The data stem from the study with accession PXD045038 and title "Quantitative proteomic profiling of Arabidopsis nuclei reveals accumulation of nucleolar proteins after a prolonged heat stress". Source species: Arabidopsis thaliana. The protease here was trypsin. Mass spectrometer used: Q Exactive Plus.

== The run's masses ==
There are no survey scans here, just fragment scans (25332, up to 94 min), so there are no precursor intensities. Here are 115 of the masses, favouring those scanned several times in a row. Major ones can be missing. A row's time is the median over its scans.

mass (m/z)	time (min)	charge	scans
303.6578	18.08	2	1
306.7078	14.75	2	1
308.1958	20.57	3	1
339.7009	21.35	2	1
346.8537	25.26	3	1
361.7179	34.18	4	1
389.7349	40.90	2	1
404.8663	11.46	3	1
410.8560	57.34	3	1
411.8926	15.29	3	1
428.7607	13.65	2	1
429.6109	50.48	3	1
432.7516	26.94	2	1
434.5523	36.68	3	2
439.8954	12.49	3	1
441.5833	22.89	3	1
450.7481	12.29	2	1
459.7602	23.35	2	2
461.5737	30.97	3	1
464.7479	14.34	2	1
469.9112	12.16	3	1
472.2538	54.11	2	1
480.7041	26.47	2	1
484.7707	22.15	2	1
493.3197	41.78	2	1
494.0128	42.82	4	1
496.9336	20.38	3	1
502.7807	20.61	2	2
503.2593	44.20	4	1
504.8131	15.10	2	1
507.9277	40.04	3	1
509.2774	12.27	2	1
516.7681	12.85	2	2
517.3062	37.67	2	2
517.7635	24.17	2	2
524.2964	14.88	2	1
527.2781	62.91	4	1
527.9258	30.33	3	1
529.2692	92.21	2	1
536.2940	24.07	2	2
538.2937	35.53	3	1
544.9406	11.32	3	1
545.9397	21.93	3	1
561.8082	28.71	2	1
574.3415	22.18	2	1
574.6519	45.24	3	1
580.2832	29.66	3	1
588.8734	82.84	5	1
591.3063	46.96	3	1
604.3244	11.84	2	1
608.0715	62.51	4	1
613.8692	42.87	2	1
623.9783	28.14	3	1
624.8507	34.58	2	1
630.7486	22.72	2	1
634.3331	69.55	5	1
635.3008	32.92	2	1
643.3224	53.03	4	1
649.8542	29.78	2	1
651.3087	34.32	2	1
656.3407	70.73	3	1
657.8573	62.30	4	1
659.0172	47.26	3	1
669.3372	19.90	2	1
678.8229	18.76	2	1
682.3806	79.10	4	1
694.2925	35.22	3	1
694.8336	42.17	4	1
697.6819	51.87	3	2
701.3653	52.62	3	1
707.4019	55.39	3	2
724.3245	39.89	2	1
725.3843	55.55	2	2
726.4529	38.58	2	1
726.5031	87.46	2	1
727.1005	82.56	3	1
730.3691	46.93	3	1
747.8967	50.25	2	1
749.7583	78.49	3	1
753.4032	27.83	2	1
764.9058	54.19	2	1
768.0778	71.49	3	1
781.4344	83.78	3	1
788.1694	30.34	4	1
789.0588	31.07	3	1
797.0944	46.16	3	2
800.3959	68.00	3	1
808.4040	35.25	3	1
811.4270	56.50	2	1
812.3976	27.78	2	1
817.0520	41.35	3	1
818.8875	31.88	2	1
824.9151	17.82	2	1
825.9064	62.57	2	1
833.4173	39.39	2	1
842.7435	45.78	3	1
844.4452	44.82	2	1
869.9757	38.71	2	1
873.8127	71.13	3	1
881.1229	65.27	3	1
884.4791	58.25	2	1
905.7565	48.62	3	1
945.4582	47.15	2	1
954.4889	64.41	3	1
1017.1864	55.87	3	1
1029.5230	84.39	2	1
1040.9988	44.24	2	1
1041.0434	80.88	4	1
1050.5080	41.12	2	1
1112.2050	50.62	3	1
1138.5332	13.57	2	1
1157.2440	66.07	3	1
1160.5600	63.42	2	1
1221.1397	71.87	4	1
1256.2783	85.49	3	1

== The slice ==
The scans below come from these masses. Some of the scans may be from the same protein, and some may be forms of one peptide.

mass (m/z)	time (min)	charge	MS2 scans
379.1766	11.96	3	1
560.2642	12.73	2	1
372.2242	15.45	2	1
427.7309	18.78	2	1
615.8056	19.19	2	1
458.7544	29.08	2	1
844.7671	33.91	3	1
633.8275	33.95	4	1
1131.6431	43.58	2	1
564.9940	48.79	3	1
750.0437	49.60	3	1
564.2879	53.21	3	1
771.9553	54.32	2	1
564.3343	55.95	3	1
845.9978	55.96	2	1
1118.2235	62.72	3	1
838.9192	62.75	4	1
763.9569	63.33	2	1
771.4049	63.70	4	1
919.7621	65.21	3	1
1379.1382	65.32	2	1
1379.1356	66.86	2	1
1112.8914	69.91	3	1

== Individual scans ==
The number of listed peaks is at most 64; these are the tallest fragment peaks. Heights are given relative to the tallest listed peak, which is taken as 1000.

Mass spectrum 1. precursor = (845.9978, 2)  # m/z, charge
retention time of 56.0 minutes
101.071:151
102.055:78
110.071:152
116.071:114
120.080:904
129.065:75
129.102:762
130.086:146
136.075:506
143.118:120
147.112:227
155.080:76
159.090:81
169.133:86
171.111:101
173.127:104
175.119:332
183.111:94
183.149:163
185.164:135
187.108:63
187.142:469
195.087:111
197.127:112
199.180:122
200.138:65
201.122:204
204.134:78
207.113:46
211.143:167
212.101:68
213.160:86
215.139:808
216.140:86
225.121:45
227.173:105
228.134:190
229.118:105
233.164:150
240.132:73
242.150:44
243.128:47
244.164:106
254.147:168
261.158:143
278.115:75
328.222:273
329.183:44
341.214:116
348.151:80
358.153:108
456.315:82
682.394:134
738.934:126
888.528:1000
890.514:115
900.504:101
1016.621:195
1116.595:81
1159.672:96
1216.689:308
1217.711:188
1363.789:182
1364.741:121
Top hit: TLLFGE[Methyl]KPVTVFGIR
ID confidence: 0.90
Assignments: 120.08 [F immonium] | 143.12 [int. GI-CO] | 171.11 [int. GI] | 173.13 [int. VT-CO] | 175.12 [y1+] | 183.11 [int. VT-H2O] | 187.14 [a2+] | 197.13 [b2-H2O+] | 199.18 [int. LL-CO] | 201.12 [int. VT] | 215.14 [b2+] | 227.17 [int. LL] | 233.16 [int. LF-CO] | 261.16 [int. LF] | 328.22 [b3+] | 329.18 [int. GE[Methyl]K] | 682.39 [y12++] | 738.93 [y13++] | 888.53 [y8+] | 900.50 [b8+] | 1016.62 [y9+] | 1159.67 [y10+] | 1216.69 [y11+] | 1363.79 [y12+]

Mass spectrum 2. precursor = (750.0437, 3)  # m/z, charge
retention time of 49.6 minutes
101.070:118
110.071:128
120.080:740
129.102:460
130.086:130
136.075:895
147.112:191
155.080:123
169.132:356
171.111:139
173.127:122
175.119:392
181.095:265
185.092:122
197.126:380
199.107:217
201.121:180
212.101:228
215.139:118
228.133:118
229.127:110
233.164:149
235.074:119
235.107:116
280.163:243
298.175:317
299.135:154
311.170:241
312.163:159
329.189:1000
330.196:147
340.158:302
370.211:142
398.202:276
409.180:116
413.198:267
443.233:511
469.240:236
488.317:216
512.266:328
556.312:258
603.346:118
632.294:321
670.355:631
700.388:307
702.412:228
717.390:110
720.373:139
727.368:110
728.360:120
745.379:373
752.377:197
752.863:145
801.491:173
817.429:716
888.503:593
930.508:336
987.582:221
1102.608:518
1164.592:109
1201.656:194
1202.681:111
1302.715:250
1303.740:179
Top hit: SPNVAYLPGGQSM[Oxidation]LFNLNPGR
ID confidence: 0.99
Assignments: 101.07 [Q immonium] | 120.08 [F immonium] | 136.08 [Y immonium] | 155.08 [int. PG] | 171.11 [int. VA] | 175.12 [y1+] | 185.09 [b2+] | 212.10 [int. PN] | 228.13 [int. NL] | 235.07 [int. SM[Oxidation]] | 235.11 [int. AY] | 299.14 [b3+] | 311.17 [int. PNV] | 312.16 [y3-NH3+] | 329.19 [y3+] | 340.16 [int. PGGQ] | 398.20 [b4+] | 443.23 [y4+] | 469.24 [b5+] | 556.31 [y5+] | 632.29 [b6+] | 670.36 [y6+] | 717.39 [a7+] | 720.37 [y14-CH4SO++] | 727.37 [b7-H2O+] | 728.36 [b7-NH3+] | 745.38 [b7+] | 752.38 [y14++] | 817.43 [y7+] | 930.51 [y8+] | 1164.59 [y10+]
Further peaks fit a co-eluting peptide: VPTVDVSVVDLTVR, 2+, precursor 749.93. Ions: 197.13 [b2+] | 298.18 [b3+] | 488.32 [y4+] | 603.35 [y5+] | 702.41 [y6+] | 987.58 [y9+] | 1102.61 [y10+] | 1302.72 [y12+]

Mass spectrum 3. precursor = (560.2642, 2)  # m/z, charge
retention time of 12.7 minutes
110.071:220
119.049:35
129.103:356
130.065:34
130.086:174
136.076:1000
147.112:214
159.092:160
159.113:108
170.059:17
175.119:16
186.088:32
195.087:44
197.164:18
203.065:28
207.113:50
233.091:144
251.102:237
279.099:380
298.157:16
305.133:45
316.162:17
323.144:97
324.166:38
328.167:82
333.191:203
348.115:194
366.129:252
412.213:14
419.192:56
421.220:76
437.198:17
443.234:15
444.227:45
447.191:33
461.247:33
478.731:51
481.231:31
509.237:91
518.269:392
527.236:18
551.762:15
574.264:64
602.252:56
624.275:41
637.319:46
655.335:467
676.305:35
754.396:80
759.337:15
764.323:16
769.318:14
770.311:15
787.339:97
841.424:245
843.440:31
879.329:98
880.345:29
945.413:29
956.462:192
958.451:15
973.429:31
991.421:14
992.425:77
Top hit: YDSVHGQWK
ID confidence: 0.99
Assignments: 110.07 [H immonium] | 129.10 [y1-H2O+] | 130.09 [y1-NH3+] | 136.08 [Y immonium] | 147.11 [y1+] | 159.09 [W immonium] | 186.09 [int. GQ] | 195.09 [int. HG] | 203.07 [int. DS] | 251.10 [a2+] | 279.10 [b2+] | 316.16 [y2-NH3+] | 323.14 [int. HGQ] | 324.17 [int. SVH] | 328.17 [y5++] | 333.19 [y2+] | 348.12 [b3-H2O+] | 366.13 [b3+] | 412.21 [y7-H2O++] | 421.22 [y7++] | 444.23 [y3-NH3+] | 447.19 [b4-H2O+] | 461.25 [y3+] | 478.73 [y8++] | 518.27 [y4+] | 551.76 [precursor-NH3++] | 574.26 [a5+] | 602.25 [b5+] | 655.34 [y5+] | 754.40 [y6+] | 759.34 [a7+] | 769.32 [b7-H2O+] | 770.31 [b7-NH3+] | 787.34 [b7+] | 841.42 [y7+] | 945.41 [a8+] | 956.46 [y8+] | 973.43 [b8+]

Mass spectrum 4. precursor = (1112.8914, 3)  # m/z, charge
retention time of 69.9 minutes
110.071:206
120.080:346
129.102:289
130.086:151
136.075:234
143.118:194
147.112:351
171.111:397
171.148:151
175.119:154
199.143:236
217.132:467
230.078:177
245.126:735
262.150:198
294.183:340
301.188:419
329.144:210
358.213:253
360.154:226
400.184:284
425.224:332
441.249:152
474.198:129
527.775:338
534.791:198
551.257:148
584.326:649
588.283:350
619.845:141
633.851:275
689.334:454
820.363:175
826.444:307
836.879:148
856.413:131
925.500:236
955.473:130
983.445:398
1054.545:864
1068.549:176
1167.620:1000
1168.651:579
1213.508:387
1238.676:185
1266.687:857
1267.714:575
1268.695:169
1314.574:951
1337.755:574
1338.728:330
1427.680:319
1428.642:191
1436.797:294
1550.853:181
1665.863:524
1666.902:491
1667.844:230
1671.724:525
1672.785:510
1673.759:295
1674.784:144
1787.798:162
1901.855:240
Top hit: VVLQRDDVELVAVNDPFITTEYMTYMFK
ID confidence: 0.99
Assignments: 120.08 [F immonium] | 129.10 [y1-H2O+] | 130.09 [y1-NH3+] | 136.08 [Y immonium] | 143.12 [int. VA-CO] | 147.11 [y1+] | 171.11 [int. VA] | 171.15 [a2+] | 199.14 [b2+] | 217.13 [int. PF-CO] | 245.13 [int. PF] | 294.18 [y2+] | 329.14 [int. VND] | 358.21 [int. PFI] | 360.15 [int. DPF] | 425.22 [y3+] | 474.20 [int. NDPF] | 527.78 [b9++] | 584.33 [b10++] | 588.28 [y4+] | 633.85 [b11++] | 689.33 [y5+] | 820.36 [y6+] | 826.44 [b7+] | 925.50 [b8+] | 983.45 [y7+] | 1054.55 [b9+] | 1167.62 [b10+] | 1213.51 [y9+] | 1266.69 [b11+] | 1314.57 [y10+] | 1337.76 [b12+] | 1427.68 [y11+] | 1436.80 [b13+] | 1550.85 [b14+] | 1665.86 [b15+]

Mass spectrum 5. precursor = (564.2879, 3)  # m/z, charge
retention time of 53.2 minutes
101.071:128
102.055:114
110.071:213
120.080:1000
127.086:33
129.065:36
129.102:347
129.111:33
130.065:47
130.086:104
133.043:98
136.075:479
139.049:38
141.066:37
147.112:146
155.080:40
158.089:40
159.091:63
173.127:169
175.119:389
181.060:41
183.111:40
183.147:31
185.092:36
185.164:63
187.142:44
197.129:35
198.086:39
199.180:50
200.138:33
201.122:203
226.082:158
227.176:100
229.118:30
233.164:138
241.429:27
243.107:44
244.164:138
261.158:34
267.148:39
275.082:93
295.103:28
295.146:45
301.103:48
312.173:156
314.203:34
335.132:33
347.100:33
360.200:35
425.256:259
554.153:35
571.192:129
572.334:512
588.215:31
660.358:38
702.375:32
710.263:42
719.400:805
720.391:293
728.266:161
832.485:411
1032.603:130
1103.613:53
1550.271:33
Top hit: QNC[Carbamidomethyl]NAASLLFFLHR
ID confidence: 0.99
Assignments: 101.07 [a1+] | 110.07 [H immonium] | 120.08 [F immonium] | 133.04 [C(cam) immonium] | 158.09 [y1-NH3+] | 173.13 [int. SL-CO] | 175.12 [y1+] | 183.11 [int. SL-H2O] | 199.18 [int. LL-CO] | 201.12 [int. SL] | 226.08 [b2-NH3+] | 227.18 [int. LL] | 233.16 [int. LF-CO] | 243.11 [b2+] | 261.16 [int. LF] | 275.08 [int. NC[Carbamidomethyl]] | 295.15 [y2-NH3+] | 312.17 [y2+] | 360.20 [y5++] | 425.26 [y3+] | 571.19 [b5-NH3+] | 572.33 [y4+] | 588.22 [b5+] | 702.38 [y5-NH3+] | 719.40 [y5+] | 728.27 [b7-H2O+] | 832.49 [y6+] | 1032.60 [y8+]

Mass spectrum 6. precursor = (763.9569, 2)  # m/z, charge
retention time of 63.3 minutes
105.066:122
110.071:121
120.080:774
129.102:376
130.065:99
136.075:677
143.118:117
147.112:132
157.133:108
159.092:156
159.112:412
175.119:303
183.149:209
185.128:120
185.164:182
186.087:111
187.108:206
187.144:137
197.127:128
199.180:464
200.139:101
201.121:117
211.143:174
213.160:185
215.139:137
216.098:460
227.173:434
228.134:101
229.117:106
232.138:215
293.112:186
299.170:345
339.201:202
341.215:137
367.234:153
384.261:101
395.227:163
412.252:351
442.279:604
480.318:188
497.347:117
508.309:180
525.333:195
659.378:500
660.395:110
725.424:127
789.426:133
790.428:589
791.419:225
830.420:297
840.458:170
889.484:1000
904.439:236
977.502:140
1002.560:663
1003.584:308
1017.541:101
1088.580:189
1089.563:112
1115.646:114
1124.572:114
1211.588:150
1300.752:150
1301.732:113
Top hit: LLANLIVMGSGIIGR
ID confidence: 0.99
Assignments: 175.12 [y1+] | 199.18 [a2+] | 227.17 [b2+] | 232.14 [y2+] | 299.17 [int. LAN] | 341.22 [int. NLI] | 395.23 [b4-NH3+] | 412.25 [b4+] | 508.31 [b5-NH3+] | 525.33 [b5+] | 659.38 [y7+] | 889.48 [y9+] | 1002.56 [y10+] | 1115.65 [y11+]

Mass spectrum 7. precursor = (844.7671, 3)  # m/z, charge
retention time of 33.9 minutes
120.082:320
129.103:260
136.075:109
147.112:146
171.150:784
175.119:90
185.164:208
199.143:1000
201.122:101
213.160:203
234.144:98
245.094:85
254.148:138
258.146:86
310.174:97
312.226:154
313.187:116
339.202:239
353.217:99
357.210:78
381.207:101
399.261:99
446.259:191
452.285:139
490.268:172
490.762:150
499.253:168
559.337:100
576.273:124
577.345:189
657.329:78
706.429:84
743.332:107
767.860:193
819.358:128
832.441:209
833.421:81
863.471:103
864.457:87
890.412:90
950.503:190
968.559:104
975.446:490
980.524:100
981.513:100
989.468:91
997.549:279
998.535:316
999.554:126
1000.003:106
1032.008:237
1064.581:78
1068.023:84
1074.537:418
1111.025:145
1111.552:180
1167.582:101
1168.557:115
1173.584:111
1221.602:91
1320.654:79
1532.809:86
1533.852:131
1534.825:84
Top hit: VVISAPSKDAPM[Oxidation]FVVGVNEHEYK
ID confidence: 0.99
Assignments: 120.08 [F immonium] | 129.10 [y1-H2O+] | 136.08 [Y immonium] | 147.11 [y1+] | 171.15 [a2+] | 185.16 [int. VI-CO] | 199.14 [b2+] | 201.12 [int. IS] | 213.16 [int. VI] | 245.09 [int. PM[Oxidation]] | 310.17 [y2+] | 312.23 [b3+] | 313.19 [int. PSK] | 399.26 [b4+] | 452.29 [b5-H2O+] | 576.27 [y4+] | 819.36 [y6+] | 975.45 [y8+] | 1032.01 [y18++] | 1111.03 [y20++] | 1167.58 [y21++] | 1173.58 [y10+] | 1320.65 [y11+]

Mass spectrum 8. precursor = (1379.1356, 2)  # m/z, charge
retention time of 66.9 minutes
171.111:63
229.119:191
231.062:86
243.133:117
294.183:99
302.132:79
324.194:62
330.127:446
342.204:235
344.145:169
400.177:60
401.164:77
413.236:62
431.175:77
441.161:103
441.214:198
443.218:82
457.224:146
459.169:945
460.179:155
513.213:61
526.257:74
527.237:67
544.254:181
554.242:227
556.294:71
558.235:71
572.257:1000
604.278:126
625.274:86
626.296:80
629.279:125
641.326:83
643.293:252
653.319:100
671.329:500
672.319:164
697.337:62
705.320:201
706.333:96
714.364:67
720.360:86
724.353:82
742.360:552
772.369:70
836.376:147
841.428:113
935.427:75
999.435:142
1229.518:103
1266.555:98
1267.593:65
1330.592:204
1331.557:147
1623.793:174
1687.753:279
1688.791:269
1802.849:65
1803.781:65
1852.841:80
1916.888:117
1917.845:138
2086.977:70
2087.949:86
Top hit: DDVELVAVNDPFITTEYMTYM[Oxidation]FK
ID confidence: 0.99
Assignments: 171.11 [int. VA] | 229.12 [int. VE] | 231.06 [b2+] | 243.13 [int. EL] | 294.18 [y2+] | 302.13 [a3+] | 324.19 [int. VEL-H2O] | 330.13 [b3+] | 342.20 [int. VEL] | 344.15 [int. DVE] | 413.24 [int. ELVA] | 431.18 [a4+] | 441.16 [b4-H2O+] | 441.21 [y3+] | 459.17 [b4+] | 554.24 [b5-H2O+] | 572.26 [b5+] | 604.28 [y4+] | 641.33 [y5-CH4SO+] | 653.32 [b6-H2O+] | 671.33 [b6+] | 705.32 [y5+] | 714.36 [a7+] | 724.35 [b7-H2O+] | 742.36 [b7+] | 772.37 [y6-CH4SO+] | 836.38 [y6+] | 841.43 [b8+] | 935.43 [y7-CH4SO+] | 999.44 [y7+] | 1229.52 [y9+] | 1330.59 [y10+] | 1687.75 [y13+] | 1852.84 [y15-CH4SO+] | 2086.98 [y17+]

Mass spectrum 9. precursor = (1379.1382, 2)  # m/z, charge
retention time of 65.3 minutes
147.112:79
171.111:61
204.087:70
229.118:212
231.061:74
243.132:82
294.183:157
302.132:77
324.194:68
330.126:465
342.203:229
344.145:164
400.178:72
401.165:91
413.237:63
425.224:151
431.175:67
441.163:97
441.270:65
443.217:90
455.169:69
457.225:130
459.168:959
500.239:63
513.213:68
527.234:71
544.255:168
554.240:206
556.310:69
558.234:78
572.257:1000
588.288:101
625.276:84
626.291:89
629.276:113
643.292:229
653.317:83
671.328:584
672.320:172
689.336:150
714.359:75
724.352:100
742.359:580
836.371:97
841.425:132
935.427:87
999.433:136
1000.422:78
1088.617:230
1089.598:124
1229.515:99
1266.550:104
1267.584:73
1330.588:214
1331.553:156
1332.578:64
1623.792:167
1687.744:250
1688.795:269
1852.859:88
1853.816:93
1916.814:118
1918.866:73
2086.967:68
The same precursor as scan 8, but 2 min earlier. A modification may sit on another residue here, which would move the fragments between the two sites. The peaks in common include that scan's b8+, y2+, y6+, y7+, y9+, y10+, y13+ and y17+.
Top hit: DDVELVAVNDPFITTEYM[Oxidation]TYMFK
ID confidence: 0.99
Assignments: 147.11 [y1+] | 171.11 [int. VA] | 229.12 [int. VE] | 231.06 [b2+] | 294.18 [y2+] | 302.13 [a3+] | 324.19 [int. VEL-H2O] | 330.13 [b3+] | 342.20 [int. VEL] | 344.15 [int. DVE] | 413.24 [int. ELVA] | 425.22 [y3+] | 431.18 [a4+] | 441.16 [b4-H2O+] | 441.27 [int. VELV] | 459.17 [b4+] | 554.24 [b5-H2O+] | 572.26 [b5+] | 588.29 [y4+] | 653.32 [b6-H2O+] | 671.33 [b6+] | 689.34 [y5+] | 724.35 [b7-H2O+] | 742.36 [b7+] | 836.37 [y6+] | 841.43 [b8+] | 999.43 [y7+] | 1229.52 [y9+] | 1330.59 [y10+] | 1687.74 [y13+] | 1916.81 [y15+] | 2086.97 [y17+]

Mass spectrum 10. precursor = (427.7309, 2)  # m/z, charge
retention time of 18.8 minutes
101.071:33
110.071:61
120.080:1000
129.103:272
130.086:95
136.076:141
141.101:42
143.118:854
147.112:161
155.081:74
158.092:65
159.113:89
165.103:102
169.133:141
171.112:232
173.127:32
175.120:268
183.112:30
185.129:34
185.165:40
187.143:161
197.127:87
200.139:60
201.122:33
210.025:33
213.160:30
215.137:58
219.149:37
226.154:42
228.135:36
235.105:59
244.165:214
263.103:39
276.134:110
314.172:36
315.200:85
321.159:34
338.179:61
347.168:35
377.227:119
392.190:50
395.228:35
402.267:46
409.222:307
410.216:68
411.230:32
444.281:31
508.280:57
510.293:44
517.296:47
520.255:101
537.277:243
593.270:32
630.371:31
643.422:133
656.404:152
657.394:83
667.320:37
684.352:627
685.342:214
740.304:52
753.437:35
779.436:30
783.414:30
Top hit: AVFQAYR
ID confidence: 0.99
Assignments: 101.07 [Q immonium] | 120.08 [F immonium] | 136.08 [Y immonium] | 143.12 [a2+] | 158.09 [y1-NH3+] | 171.11 [b2+] | 175.12 [y1+] | 276.13 [int. FQ] | 321.16 [y2-NH3+] | 338.18 [y2+] | 347.17 [int. FQA] | 392.19 [y3-NH3+] | 409.22 [y3+] | 520.26 [y4-NH3+] | 537.28 [y4+] | 667.32 [y5-NH3+] | 684.35 [y5+] | 783.41 [y6+]

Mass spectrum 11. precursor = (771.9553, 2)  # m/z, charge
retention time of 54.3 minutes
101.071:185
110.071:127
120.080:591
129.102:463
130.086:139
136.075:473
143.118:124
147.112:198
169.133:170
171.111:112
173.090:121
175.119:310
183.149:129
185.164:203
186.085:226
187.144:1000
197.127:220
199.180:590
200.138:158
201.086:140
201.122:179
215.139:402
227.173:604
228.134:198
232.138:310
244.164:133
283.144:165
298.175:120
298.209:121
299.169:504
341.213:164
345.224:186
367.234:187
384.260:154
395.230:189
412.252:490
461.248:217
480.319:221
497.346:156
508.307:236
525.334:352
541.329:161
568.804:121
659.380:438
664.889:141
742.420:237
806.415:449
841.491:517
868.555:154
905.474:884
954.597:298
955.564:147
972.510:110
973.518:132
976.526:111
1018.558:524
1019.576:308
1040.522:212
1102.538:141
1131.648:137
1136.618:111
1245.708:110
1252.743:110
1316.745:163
Relative to scan 6, the neutral mass is about 16.00 Da heavier. Shared peaks include scan 6's b2+, b4+, b5+, y1+, y2+ and y7+. Shifted by that mass: that scan's y9+ to 905.47, y10+ to 1018.56, y11+ to 1131.65.
Top hit: LLANLIVM[Oxidation]GSGIIGR
ID confidence: 0.99
Assignments: 175.12 [y1+] | 199.18 [a2+] | 227.17 [b2+] | 232.14 [y2+] | 298.21 [b3+] | 299.17 [int. LAN] | 341.21 [int. NLI] | 345.22 [y3+] | 384.26 [a4+] | 395.23 [b4-NH3+] | 412.25 [b4+] | 508.31 [b5-NH3+] | 525.33 [b5+] | 659.38 [y7+] | 742.42 [y8-CH4SO+] | 806.42 [y8+] | 905.47 [y9+] | 1018.56 [y10+] | 1131.65 [y11+] | 1245.71 [y12+] | 1316.75 [y13+]

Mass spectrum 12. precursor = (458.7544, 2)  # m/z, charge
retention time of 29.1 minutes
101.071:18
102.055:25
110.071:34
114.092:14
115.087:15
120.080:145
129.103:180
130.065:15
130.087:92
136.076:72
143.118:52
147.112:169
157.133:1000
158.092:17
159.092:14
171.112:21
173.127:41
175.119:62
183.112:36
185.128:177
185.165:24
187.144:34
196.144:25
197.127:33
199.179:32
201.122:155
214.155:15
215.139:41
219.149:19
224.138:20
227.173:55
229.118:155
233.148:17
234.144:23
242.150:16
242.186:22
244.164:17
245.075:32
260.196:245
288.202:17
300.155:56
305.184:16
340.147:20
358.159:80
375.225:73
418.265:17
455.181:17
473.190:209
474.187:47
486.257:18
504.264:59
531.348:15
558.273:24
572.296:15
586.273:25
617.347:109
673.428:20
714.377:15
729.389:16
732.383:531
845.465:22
Top hit: AIDLEDIK
ID confidence: 0.99
Assignments: 102.06 [E immonium] | 129.10 [y1-H2O+] | 130.09 [y1-NH3+] | 147.11 [y1+] | 157.13 [a2+] | 185.13 [b2+] | 201.12 [int. ID-CO] | 229.12 [int. ID] | 242.19 [y2-H2O+] | 245.08 [int. ED] | 260.20 [y2+] | 300.16 [b3+] | 340.15 [int. DLE-H2O] | 358.16 [int. DLE] | 375.23 [y3+] | 473.19 [int. DLED] | 486.26 [y4-H2O+] | 504.26 [y4+] | 617.35 [y5+] | 714.38 [y6-H2O+] | 732.38 [y6+] | 845.47 [y7+]

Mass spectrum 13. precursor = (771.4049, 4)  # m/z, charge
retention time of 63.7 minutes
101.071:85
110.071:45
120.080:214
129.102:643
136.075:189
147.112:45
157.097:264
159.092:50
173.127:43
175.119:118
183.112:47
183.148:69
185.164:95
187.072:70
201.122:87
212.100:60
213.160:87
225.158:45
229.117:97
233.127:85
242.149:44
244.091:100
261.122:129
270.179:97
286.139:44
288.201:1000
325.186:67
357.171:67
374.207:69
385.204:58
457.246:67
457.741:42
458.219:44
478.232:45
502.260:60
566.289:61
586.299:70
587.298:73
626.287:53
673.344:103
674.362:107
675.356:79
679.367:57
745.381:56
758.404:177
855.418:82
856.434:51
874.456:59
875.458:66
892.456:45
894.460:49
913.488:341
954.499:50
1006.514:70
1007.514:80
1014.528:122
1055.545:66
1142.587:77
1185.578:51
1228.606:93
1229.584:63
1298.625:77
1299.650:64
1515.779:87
Top hit: GVLDQTVGEGTHFLIPYLQTPHIYDIR
ID confidence: 0.90
Assignments: 101.07 [Q immonium] | 110.07 [H immonium] | 120.08 [F immonium] | 129.10 [a2+] | 136.08 [Y immonium] | 157.10 [b2+] | 173.13 [int. TV-CO] | 175.12 [y1+] | 183.11 [int. TV-H2O] | 185.16 [int. VL-CO] | 187.07 [int. GE] | 201.12 [int. TV] | 213.16 [int. VL] | 229.12 [int. LD] | 233.13 [int. PY-CO] | 242.15 [int. LQ] | 244.09 [int. DQ] | 261.12 [int. PY] | 270.18 [b3+] | 286.14 [int. VGE] | 288.20 [y2+] | 357.17 [int. LDQ] | 374.21 [int. IPY] | 385.20 [b4+] | 457.25 [y7++] | 458.22 [int. LDQT] | 502.26 [int. PYLQ] | 566.29 [y4+] | 626.29 [int. PHIYD] | 679.37 [y5+] | 758.40 [y12++] | 913.49 [y7+] | 1014.53 [y8+] | 1055.55 [y17-NH3++] | 1142.59 [y9+] | 1515.78 [y12+]

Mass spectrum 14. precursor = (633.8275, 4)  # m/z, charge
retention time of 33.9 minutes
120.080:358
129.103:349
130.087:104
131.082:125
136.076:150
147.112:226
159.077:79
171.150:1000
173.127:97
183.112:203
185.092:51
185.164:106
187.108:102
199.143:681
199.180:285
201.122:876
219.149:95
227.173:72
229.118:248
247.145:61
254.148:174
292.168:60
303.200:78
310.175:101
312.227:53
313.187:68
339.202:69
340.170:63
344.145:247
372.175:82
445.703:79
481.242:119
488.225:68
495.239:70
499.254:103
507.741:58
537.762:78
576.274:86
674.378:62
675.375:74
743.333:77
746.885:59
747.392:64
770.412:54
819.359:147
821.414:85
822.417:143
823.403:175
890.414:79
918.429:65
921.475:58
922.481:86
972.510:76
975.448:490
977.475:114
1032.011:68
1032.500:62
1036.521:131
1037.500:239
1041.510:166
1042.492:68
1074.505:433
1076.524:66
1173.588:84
The same neutral mass as scan 7, in a different charge state and at about the same time. Recurring here: scan 7's b2+, b3+, y1+, y2+, y4+, y6+, y8+ and y10+.
Top hit: VVISAPSKDAPM[Oxidation]FVVGVNEHEYK
ID confidence: 0.99
Assignments: 120.08 [F immonium] | 129.10 [y1-H2O+] | 130.09 [y1-NH3+] | 131.08 [int. SA-CO] | 136.08 [Y immonium] | 147.11 [y1+] | 159.08 [int. SA] | 171.15 [a2+] | 173.13 [int. IS-CO] | 183.11 [int. IS-H2O] | 185.09 [int. PS] | 199.14 [b2+] | 201.12 [int. IS] | 219.15 [int. FV-CO] | 247.15 [int. FV] | 310.18 [y2+] | 312.23 [b3+] | 313.19 [int. PSK] | 488.23 [y8++] | 537.76 [y9++] | 576.27 [y4+] | 770.41 [b15-H2O++] | 819.36 [y6+] | 918.43 [y7+] | 975.45 [y8+] | 1173.59 [y10+]

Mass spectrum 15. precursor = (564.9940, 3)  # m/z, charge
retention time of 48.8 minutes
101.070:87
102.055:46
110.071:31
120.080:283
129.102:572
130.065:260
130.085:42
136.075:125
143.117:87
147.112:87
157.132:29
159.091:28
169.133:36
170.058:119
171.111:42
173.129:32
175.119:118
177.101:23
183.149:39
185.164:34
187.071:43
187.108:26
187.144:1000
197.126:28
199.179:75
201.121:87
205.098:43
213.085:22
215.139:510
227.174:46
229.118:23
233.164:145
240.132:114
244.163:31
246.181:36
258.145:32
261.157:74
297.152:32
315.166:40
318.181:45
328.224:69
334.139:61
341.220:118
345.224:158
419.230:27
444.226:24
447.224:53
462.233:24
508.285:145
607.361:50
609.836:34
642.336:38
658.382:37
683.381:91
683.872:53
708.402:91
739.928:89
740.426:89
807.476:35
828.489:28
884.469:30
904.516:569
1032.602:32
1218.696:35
Top hit: no peptide assigned

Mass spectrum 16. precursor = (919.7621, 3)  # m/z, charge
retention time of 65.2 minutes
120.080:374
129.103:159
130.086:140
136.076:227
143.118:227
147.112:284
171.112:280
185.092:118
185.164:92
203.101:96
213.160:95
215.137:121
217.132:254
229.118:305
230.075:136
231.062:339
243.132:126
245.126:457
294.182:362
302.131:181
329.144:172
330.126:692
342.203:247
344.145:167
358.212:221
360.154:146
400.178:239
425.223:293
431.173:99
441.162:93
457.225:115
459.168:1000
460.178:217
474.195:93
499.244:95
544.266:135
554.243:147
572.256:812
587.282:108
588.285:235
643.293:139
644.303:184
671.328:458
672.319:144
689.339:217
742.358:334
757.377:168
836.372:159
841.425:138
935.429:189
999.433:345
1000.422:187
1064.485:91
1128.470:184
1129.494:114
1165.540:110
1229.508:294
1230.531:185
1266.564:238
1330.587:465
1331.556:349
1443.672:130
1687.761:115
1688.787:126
Same neutral mass as scan 9, at another charge and at about the same time. Recurring here: scan 9's y3+, y4+, y5+, y6+, y7+, y9+, y10+ and y13+.
Top hit: DDVELVAVNDPFITTEYM[Oxidation]TYMFK
ID confidence: 0.99
Assignments: 120.08 [F immonium] | 129.10 [y1-H2O+] | 130.09 [y1-NH3+] | 136.08 [Y immonium] | 143.12 [int. VA-CO] | 147.11 [y1+] | 171.11 [int. VA] | 185.09 [int. TT-H2O] | 185.16 [int. LV-CO] | 203.10 [int. TT] | 213.16 [int. LV] | 215.14 [int. IT] | 229.12 [int. VE] | 230.08 [int. ND] | 231.06 [b2+] | 243.13 [int. EL] | 294.18 [y2+] | 302.13 [a3+] | 329.14 [int. VND] | 330.13 [b3+] | 342.20 [int. VEL] | 344.15 [int. DVE] | 358.21 [int. PFI] | 360.15 [int. DPF] | 425.22 [y3+] | 441.16 [b4-H2O+] | 459.17 [b4+] | 474.20 [int. NDPF] | 544.27 [a5+] | 554.24 [b5-H2O+] | 572.26 [b5+] | 588.29 [y4+] | 671.33 [b6+] | 672.32 [y5-NH3+] | 689.34 [y5+] | 742.36 [b7+] | 836.37 [y6+] | 841.43 [b8+] | 935.43 [y7-CH4SO+] | 999.43 [y7+] | 1128.47 [y8+] | 1229.51 [y9+] | 1266.56 [y10-CH4SO+] | 1330.59 [y10+] | 1443.67 [y11+] | 1687.76 [y13+]

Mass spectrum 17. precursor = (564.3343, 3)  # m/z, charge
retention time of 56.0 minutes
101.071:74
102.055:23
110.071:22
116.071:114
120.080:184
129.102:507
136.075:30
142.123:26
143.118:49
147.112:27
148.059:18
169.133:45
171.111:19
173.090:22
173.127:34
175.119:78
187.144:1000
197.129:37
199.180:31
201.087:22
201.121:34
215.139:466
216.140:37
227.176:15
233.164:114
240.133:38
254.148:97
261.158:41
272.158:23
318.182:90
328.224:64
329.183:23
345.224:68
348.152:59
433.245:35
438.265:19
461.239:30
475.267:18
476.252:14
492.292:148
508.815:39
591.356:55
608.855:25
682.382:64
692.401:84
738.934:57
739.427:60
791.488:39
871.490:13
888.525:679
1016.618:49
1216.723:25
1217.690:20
Same neutral mass as scan 1, at another charge and at about the same time. Shared peaks include scan 1's b2+, b3+, y1+, y8+, y9+, y12++ and y13++.
Top hit: TLLFGE[Methyl]KPVTVFGIR
ID confidence: 0.90
Assignments: 120.08 [F immonium] | 143.12 [int. GI-CO] | 171.11 [int. GI] | 173.09 [int. GE[Methyl]-CO] | 173.13 [int. VT-CO] | 175.12 [y1+] | 187.14 [a2+] | 197.13 [b2-H2O+] | 199.18 [int. LL-CO] | 201.09 [int. GE[Methyl]] | 201.12 [int. VT] | 215.14 [b2+] | 227.18 [int. LL] | 233.16 [int. LF-CO] | 254.15 [int. E[Methyl]K-H2O] | 261.16 [int. LF] | 272.16 [int. E[Methyl]K] | 318.18 [int. LFG] | 328.22 [b3+] | 329.18 [int. GE[Methyl]K] | 345.22 [y3+] | 348.15 [int. FGE[Methyl]] | 461.24 [int. LFGE[Methyl]] | 475.27 [y4-NH3+] | 476.25 [int. FGE[Methyl]K] | 492.29 [y4+] | 508.82 [y9++] | 591.36 [y5+] | 608.86 [y11++] | 682.38 [y12++] | 692.40 [y6+] | 738.93 [y13++] | 791.49 [y7+] | 871.49 [y8-NH3+] | 888.53 [y8+] | 1016.62 [y9+] | 1216.72 [y11+]

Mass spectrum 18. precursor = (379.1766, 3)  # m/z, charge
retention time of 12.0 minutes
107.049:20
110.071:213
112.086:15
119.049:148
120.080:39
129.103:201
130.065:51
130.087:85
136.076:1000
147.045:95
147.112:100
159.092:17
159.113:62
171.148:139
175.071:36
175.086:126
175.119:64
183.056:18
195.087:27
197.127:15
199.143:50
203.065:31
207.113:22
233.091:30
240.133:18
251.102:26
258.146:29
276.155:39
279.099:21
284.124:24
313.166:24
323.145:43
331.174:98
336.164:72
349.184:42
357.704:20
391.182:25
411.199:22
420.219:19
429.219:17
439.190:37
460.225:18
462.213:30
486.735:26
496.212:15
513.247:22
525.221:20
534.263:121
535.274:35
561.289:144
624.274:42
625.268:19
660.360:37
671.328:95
Against scan 3, the neutral mass is about 15.99 Da heavier. Recurring here: scan 3's b2+ and y1+. Shifted by that mass, divided by the ion's charge: that scan's y2+ to 349.18, y4+ to 534.26, y5+ to 671.33, y5++ to 336.16, y7++ to 429.22.
Top hit: YDSVHGQW[Oxidation]K
ID confidence: 0.90
Assignments: 110.07 [H immonium] | 129.10 [y1-H2O+] | 130.09 [y1-NH3+] | 136.08 [Y immonium] | 147.11 [y1+] | 159.09 [W immonium] | 175.07 [int. DS-CO] | 195.09 [int. HG] | 203.07 [int. DS] | 251.10 [a2+] | 279.10 [b2+] | 323.15 [int. HGQ] | 331.17 [y2-H2O+] | 336.16 [y5++] | 349.18 [y2+] | 420.22 [y7-H2O++] | 429.22 [y7++] | 439.19 [int. DSVH] | 460.23 [y3-NH3+] | 486.74 [y8++] | 525.22 [int. HGQW[Oxidation]] | 534.26 [y4+] | 671.33 [y5+]

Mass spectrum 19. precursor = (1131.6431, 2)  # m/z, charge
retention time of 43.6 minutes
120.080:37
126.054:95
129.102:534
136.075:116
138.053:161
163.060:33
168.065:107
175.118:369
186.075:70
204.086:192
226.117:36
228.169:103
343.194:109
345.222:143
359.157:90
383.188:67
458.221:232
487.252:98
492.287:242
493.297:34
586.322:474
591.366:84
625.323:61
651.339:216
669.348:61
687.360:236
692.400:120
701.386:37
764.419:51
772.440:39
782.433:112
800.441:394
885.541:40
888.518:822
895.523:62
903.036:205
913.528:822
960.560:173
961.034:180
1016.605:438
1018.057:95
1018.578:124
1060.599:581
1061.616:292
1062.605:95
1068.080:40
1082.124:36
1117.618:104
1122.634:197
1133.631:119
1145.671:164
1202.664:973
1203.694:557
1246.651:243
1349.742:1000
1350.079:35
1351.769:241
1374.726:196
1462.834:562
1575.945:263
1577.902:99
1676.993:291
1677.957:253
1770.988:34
Relative to scan 17, the neutral mass is about 571.29 Da heavier. The peaks in common include that scan's y1+, y3+, y4+, y5+, y6+, y8+ and y9+.
Top hit: VKDDKTLLFGEKPVTVFGIR
ID confidence: 0.99
Assignments: 120.08 [F immonium] | 175.12 [y1+] | 228.17 [b2+] | 343.19 [b3+] | 345.22 [y3+] | 458.22 [b4+] | 492.29 [y4+] | 586.32 [b5+] | 591.37 [y5+] | 669.35 [b6-H2O+] | 687.36 [b6+] | 692.40 [y6+] | 782.43 [b7-H2O+] | 800.44 [b7+] | 885.54 [a8+] | 888.52 [y8+] | 895.52 [b8-H2O+] | 903.04 [y16++] | 913.53 [b8+] | 960.56 [y17++] | 1016.61 [y9+] | 1018.06 [y18++] | 1060.60 [b9+] | 1082.12 [y19++] | 1117.62 [b10+] | 1122.63 [precursor-H2O++] | 1145.67 [y10+] | 1202.66 [y11+] | 1246.65 [b11+] | 1349.74 [y12+] | 1462.83 [y13+] | 1575.95 [y14+] | 1676.99 [y15+] | 1770.99 [b16+]

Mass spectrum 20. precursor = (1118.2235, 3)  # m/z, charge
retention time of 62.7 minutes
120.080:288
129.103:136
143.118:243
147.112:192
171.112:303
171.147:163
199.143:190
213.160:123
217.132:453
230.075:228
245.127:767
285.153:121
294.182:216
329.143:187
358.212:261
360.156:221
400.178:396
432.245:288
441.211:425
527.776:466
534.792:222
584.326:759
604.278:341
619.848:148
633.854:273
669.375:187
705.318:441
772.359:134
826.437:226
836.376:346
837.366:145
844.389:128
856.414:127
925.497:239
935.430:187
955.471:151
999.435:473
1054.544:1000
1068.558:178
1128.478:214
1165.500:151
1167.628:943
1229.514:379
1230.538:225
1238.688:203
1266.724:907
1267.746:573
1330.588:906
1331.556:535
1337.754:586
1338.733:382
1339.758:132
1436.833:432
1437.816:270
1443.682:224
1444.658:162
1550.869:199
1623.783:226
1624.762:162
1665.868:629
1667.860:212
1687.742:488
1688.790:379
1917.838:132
Relative to scan 4, this peptide measures about 16.00 Da heavier. Recurring here: scan 4's b10+, b10++, b11++, b12+, b14+, b15+, y1+ and y2+. Moved by the same mass: that scan's y3+ to 441.21, y4+ to 604.28, y5+ to 705.32, y6+ to 836.38, y7+ to 999.44.
Top hit: VVLQRDDVELVAVNDPFITTEYMTYM[Oxidation]FK
ID confidence: 0.99
Assignments: 120.08 [F immonium] | 129.10 [y1-H2O+] | 143.12 [int. VA-CO] | 147.11 [y1+] | 171.11 [int. VA] | 171.15 [a2+] | 199.14 [b2+] | 213.16 [int. VL] | 217.13 [int. PF-CO] | 230.08 [int. ND] | 245.13 [int. PF] | 285.15 [int. AVN] | 294.18 [y2+] | 329.14 [int. VND] | 358.21 [int. PFI] | 360.16 [int. DPF] | 441.21 [y3+] | 527.78 [b9++] | 584.33 [b10++] | 604.28 [y4+] | 633.85 [b11++] | 669.38 [b12++] | 705.32 [y5+] | 826.44 [b7+] | 836.38 [y6+] | 844.39 [y13++] | 925.50 [b8+] | 935.43 [y7-CH4SO+] | 999.44 [y7+] | 1054.54 [b9+] | 1128.48 [y8+] | 1167.63 [b10+] | 1229.51 [y9+] | 1266.72 [b11+] | 1330.59 [y10+] | 1337.75 [b12+] | 1436.83 [b13+] | 1443.68 [y11+] | 1550.87 [b14+] | 1665.87 [b15+] | 1687.74 [y13+]

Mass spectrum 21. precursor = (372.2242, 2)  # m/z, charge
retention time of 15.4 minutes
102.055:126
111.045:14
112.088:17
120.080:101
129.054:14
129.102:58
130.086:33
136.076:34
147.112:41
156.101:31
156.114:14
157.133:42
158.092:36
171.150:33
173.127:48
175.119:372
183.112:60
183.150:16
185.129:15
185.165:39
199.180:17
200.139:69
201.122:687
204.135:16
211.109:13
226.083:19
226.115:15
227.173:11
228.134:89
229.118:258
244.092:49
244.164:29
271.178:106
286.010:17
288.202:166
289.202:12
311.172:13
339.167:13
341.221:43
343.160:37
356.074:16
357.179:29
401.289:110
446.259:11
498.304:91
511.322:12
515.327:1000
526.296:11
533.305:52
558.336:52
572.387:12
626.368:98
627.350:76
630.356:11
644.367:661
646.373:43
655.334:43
Top hit: LDGGLLR
ID confidence: 0.45
Not ruled out: LDGGIIR, 0.45
Assignments for the first candidate: 112.09 [R-NH3 immonium] | 158.09 [y1-NH3+] | 175.12 [y1+] | 199.18 [int. LL-CO] | 201.12 [a2+] | 211.11 [b2-H2O+] | 227.17 [int. LL] | 228.13 [int. GGL] | 229.12 [b2+] | 271.18 [y2-NH3+] | 288.20 [y2+] | 341.22 [int. GGLL] | 343.16 [b4+] | 401.29 [y3+] | 498.30 [y5-NH3+] | 515.33 [y5+] | 630.36 [y6+]

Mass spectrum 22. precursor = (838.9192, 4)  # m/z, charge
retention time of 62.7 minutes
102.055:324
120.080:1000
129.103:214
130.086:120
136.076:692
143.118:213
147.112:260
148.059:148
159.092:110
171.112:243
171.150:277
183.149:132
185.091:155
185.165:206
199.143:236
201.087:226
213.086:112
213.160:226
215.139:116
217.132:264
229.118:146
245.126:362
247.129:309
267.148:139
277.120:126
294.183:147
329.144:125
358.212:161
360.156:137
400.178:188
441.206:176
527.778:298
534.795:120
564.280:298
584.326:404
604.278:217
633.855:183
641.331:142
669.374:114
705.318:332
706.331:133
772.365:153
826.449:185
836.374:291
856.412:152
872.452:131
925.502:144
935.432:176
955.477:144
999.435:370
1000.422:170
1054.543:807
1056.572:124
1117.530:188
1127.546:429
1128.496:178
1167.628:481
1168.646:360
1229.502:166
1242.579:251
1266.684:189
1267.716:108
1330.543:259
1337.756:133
The same neutral mass as scan 20, at another charge and at about the same time. The peaks in common include scan 20's y1+, y2+, y4+, y5+, y6+, y7+, y8+ and y9+.
Top hit: VVLQRDDVELVAVNDPFITTEYMTYM[Oxidation]FK
ID confidence: 0.98
Assignments: 102.06 [E immonium] | 120.08 [F immonium] | 129.10 [y1-H2O+] | 130.09 [y1-NH3+] | 136.08 [Y immonium] | 143.12 [int. VA-CO] | 147.11 [y1+] | 171.11 [int. VA] | 171.15 [a2+] | 185.09 [int. DP-CO] | 185.17 [int. VL-CO] | 199.14 [b2+] | 213.09 [int. DP] | 213.16 [int. VL] | 215.14 [int. IT] | 217.13 [int. PF-CO] | 229.12 [int. VE] | 245.13 [int. PF] | 294.18 [y2+] | 329.14 [int. VND] | 358.21 [int. PFI] | 360.16 [int. DPF] | 400.18 [int. AVND] | 527.78 [b9++] | 584.33 [b10++] | 604.28 [y4+] | 633.86 [b11++] | 641.33 [y5-CH4SO+] | 669.37 [b12++] | 705.32 [y5+] | 772.37 [y6-CH4SO+] | 826.45 [b7+] | 836.37 [y6+] | 925.50 [b8+] | 935.43 [y7-CH4SO+] | 999.44 [y7+] | 1054.54 [b9+] | 1128.50 [y8+] | 1167.63 [b10+] | 1229.50 [y9+] | 1266.68 [b11+] | 1330.54 [y10+] | 1337.76 [b12+]

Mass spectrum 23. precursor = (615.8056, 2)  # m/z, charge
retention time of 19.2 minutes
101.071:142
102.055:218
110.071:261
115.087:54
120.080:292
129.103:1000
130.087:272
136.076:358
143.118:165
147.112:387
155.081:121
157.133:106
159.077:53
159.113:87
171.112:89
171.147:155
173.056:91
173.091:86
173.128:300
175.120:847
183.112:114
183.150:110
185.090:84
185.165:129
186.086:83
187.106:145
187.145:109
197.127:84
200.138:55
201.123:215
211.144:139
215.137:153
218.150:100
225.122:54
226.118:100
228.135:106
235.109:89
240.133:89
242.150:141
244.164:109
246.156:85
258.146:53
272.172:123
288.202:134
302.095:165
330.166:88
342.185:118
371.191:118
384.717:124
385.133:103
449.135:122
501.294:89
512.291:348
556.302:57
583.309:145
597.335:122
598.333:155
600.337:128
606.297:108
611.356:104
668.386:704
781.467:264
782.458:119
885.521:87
Top hit: unknown

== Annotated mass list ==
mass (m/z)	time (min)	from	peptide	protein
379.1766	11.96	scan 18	YDSVHGQW[Oxidation]K	GAPC2 (or a close relative)
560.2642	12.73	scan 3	YDSVHGQWK	GAPC2 (or a close relative)
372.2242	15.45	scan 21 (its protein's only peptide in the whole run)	LDGGLLR (I or L uncertain)	DMS3 (rests on one peptide)
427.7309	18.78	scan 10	AVFQAYR	PAM16L2
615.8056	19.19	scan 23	no label	-
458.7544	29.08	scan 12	AIDLEDIK	AP1M2 (or a close relative)
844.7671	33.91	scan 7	VVISAPSKDAPM[Oxidation]FVVGVNEHEYK	GAPC2 (or a close relative)
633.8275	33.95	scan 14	VVISAPSKDAPM[Oxidation]FVVGVNEHEYK	GAPC2 (or a close relative)
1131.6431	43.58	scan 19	VKDDKTLLFGEKPVTVFGIR	GAPC2
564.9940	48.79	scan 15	no label	-
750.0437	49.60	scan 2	SPNVAYLPGGQSM[Oxidation]LFNLNPGR	PHB4
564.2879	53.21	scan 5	QNC[Carbamidomethyl]NAASLLFFLHR	AP1M2 (or a close relative)
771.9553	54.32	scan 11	LLANLIVM[Oxidation]GSGIIGR	PAM16L2
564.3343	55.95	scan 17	TLLFGE[Methyl]KPVTVFGIR	GAPC2 (or a close relative)
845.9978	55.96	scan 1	TLLFGE[Methyl]KPVTVFGIR	GAPC2 (or a close relative)
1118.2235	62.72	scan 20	VVLQRDDVELVAVNDPFITTEYMTYM[Oxidation]FK	GAPC2 (or a close relative)
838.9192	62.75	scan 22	VVLQRDDVELVAVNDPFITTEYMTYM[Oxidation]FK	GAPC2 (or a close relative)
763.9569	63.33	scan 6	LLANLIVMGSGIIGR	PAM16L2
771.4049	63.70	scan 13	GVLDQTVGEGTHFLIPYLQTPHIYDIR	PHB4
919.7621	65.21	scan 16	DDVELVAVNDPFITTEYM[Oxidation]TYMFK	GAPC2 (or a close relative)
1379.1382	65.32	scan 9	DDVELVAVNDPFITTEYM[Oxidation]TYMFK	GAPC2 (or a close relative)
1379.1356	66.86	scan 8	DDVELVAVNDPFITTEYMTYM[Oxidation]FK	GAPC2 (or a close relative)
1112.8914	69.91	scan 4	VVLQRDDVELVAVNDPFITTEYMTYMFK	GAPC2 (or a close relative)

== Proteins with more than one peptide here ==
- Scans 1, 3, 4, 7, 8, 9, 14, 16, 17, 18, 19, 20 and 22: 6 peptides of Glyceraldehyde-3-phosphate dehydrogenase GAPC2, cytosolic (GAPC2, Q9FX54). These scans cover residues 23-59, 65-84 and 123-145 of its 338 residues. 5 of the peptides could also come from a close relative.
- Scans 2 and 13: 2 peptides of Prohibitin-4, mitochondrial (PHB4, Q9LK25). These scans cover residues 49-75 and 259-279 of its 279 residues.
- Scans 5 and 12: 2 peptides of AP-1 complex subunit mu-2 (AP1M2, O22715). These scans cover residues 76-89 and 233-240 of its 428 residues. Each could also come from a close relative.
- Scans 6, 10 and 11: 2 peptides of Mitochondrial import inner membrane translocase subunit PAM16 like 2 (PAM16L2, Q93VV9). These scans cover residues 5-26 of its 116 residues.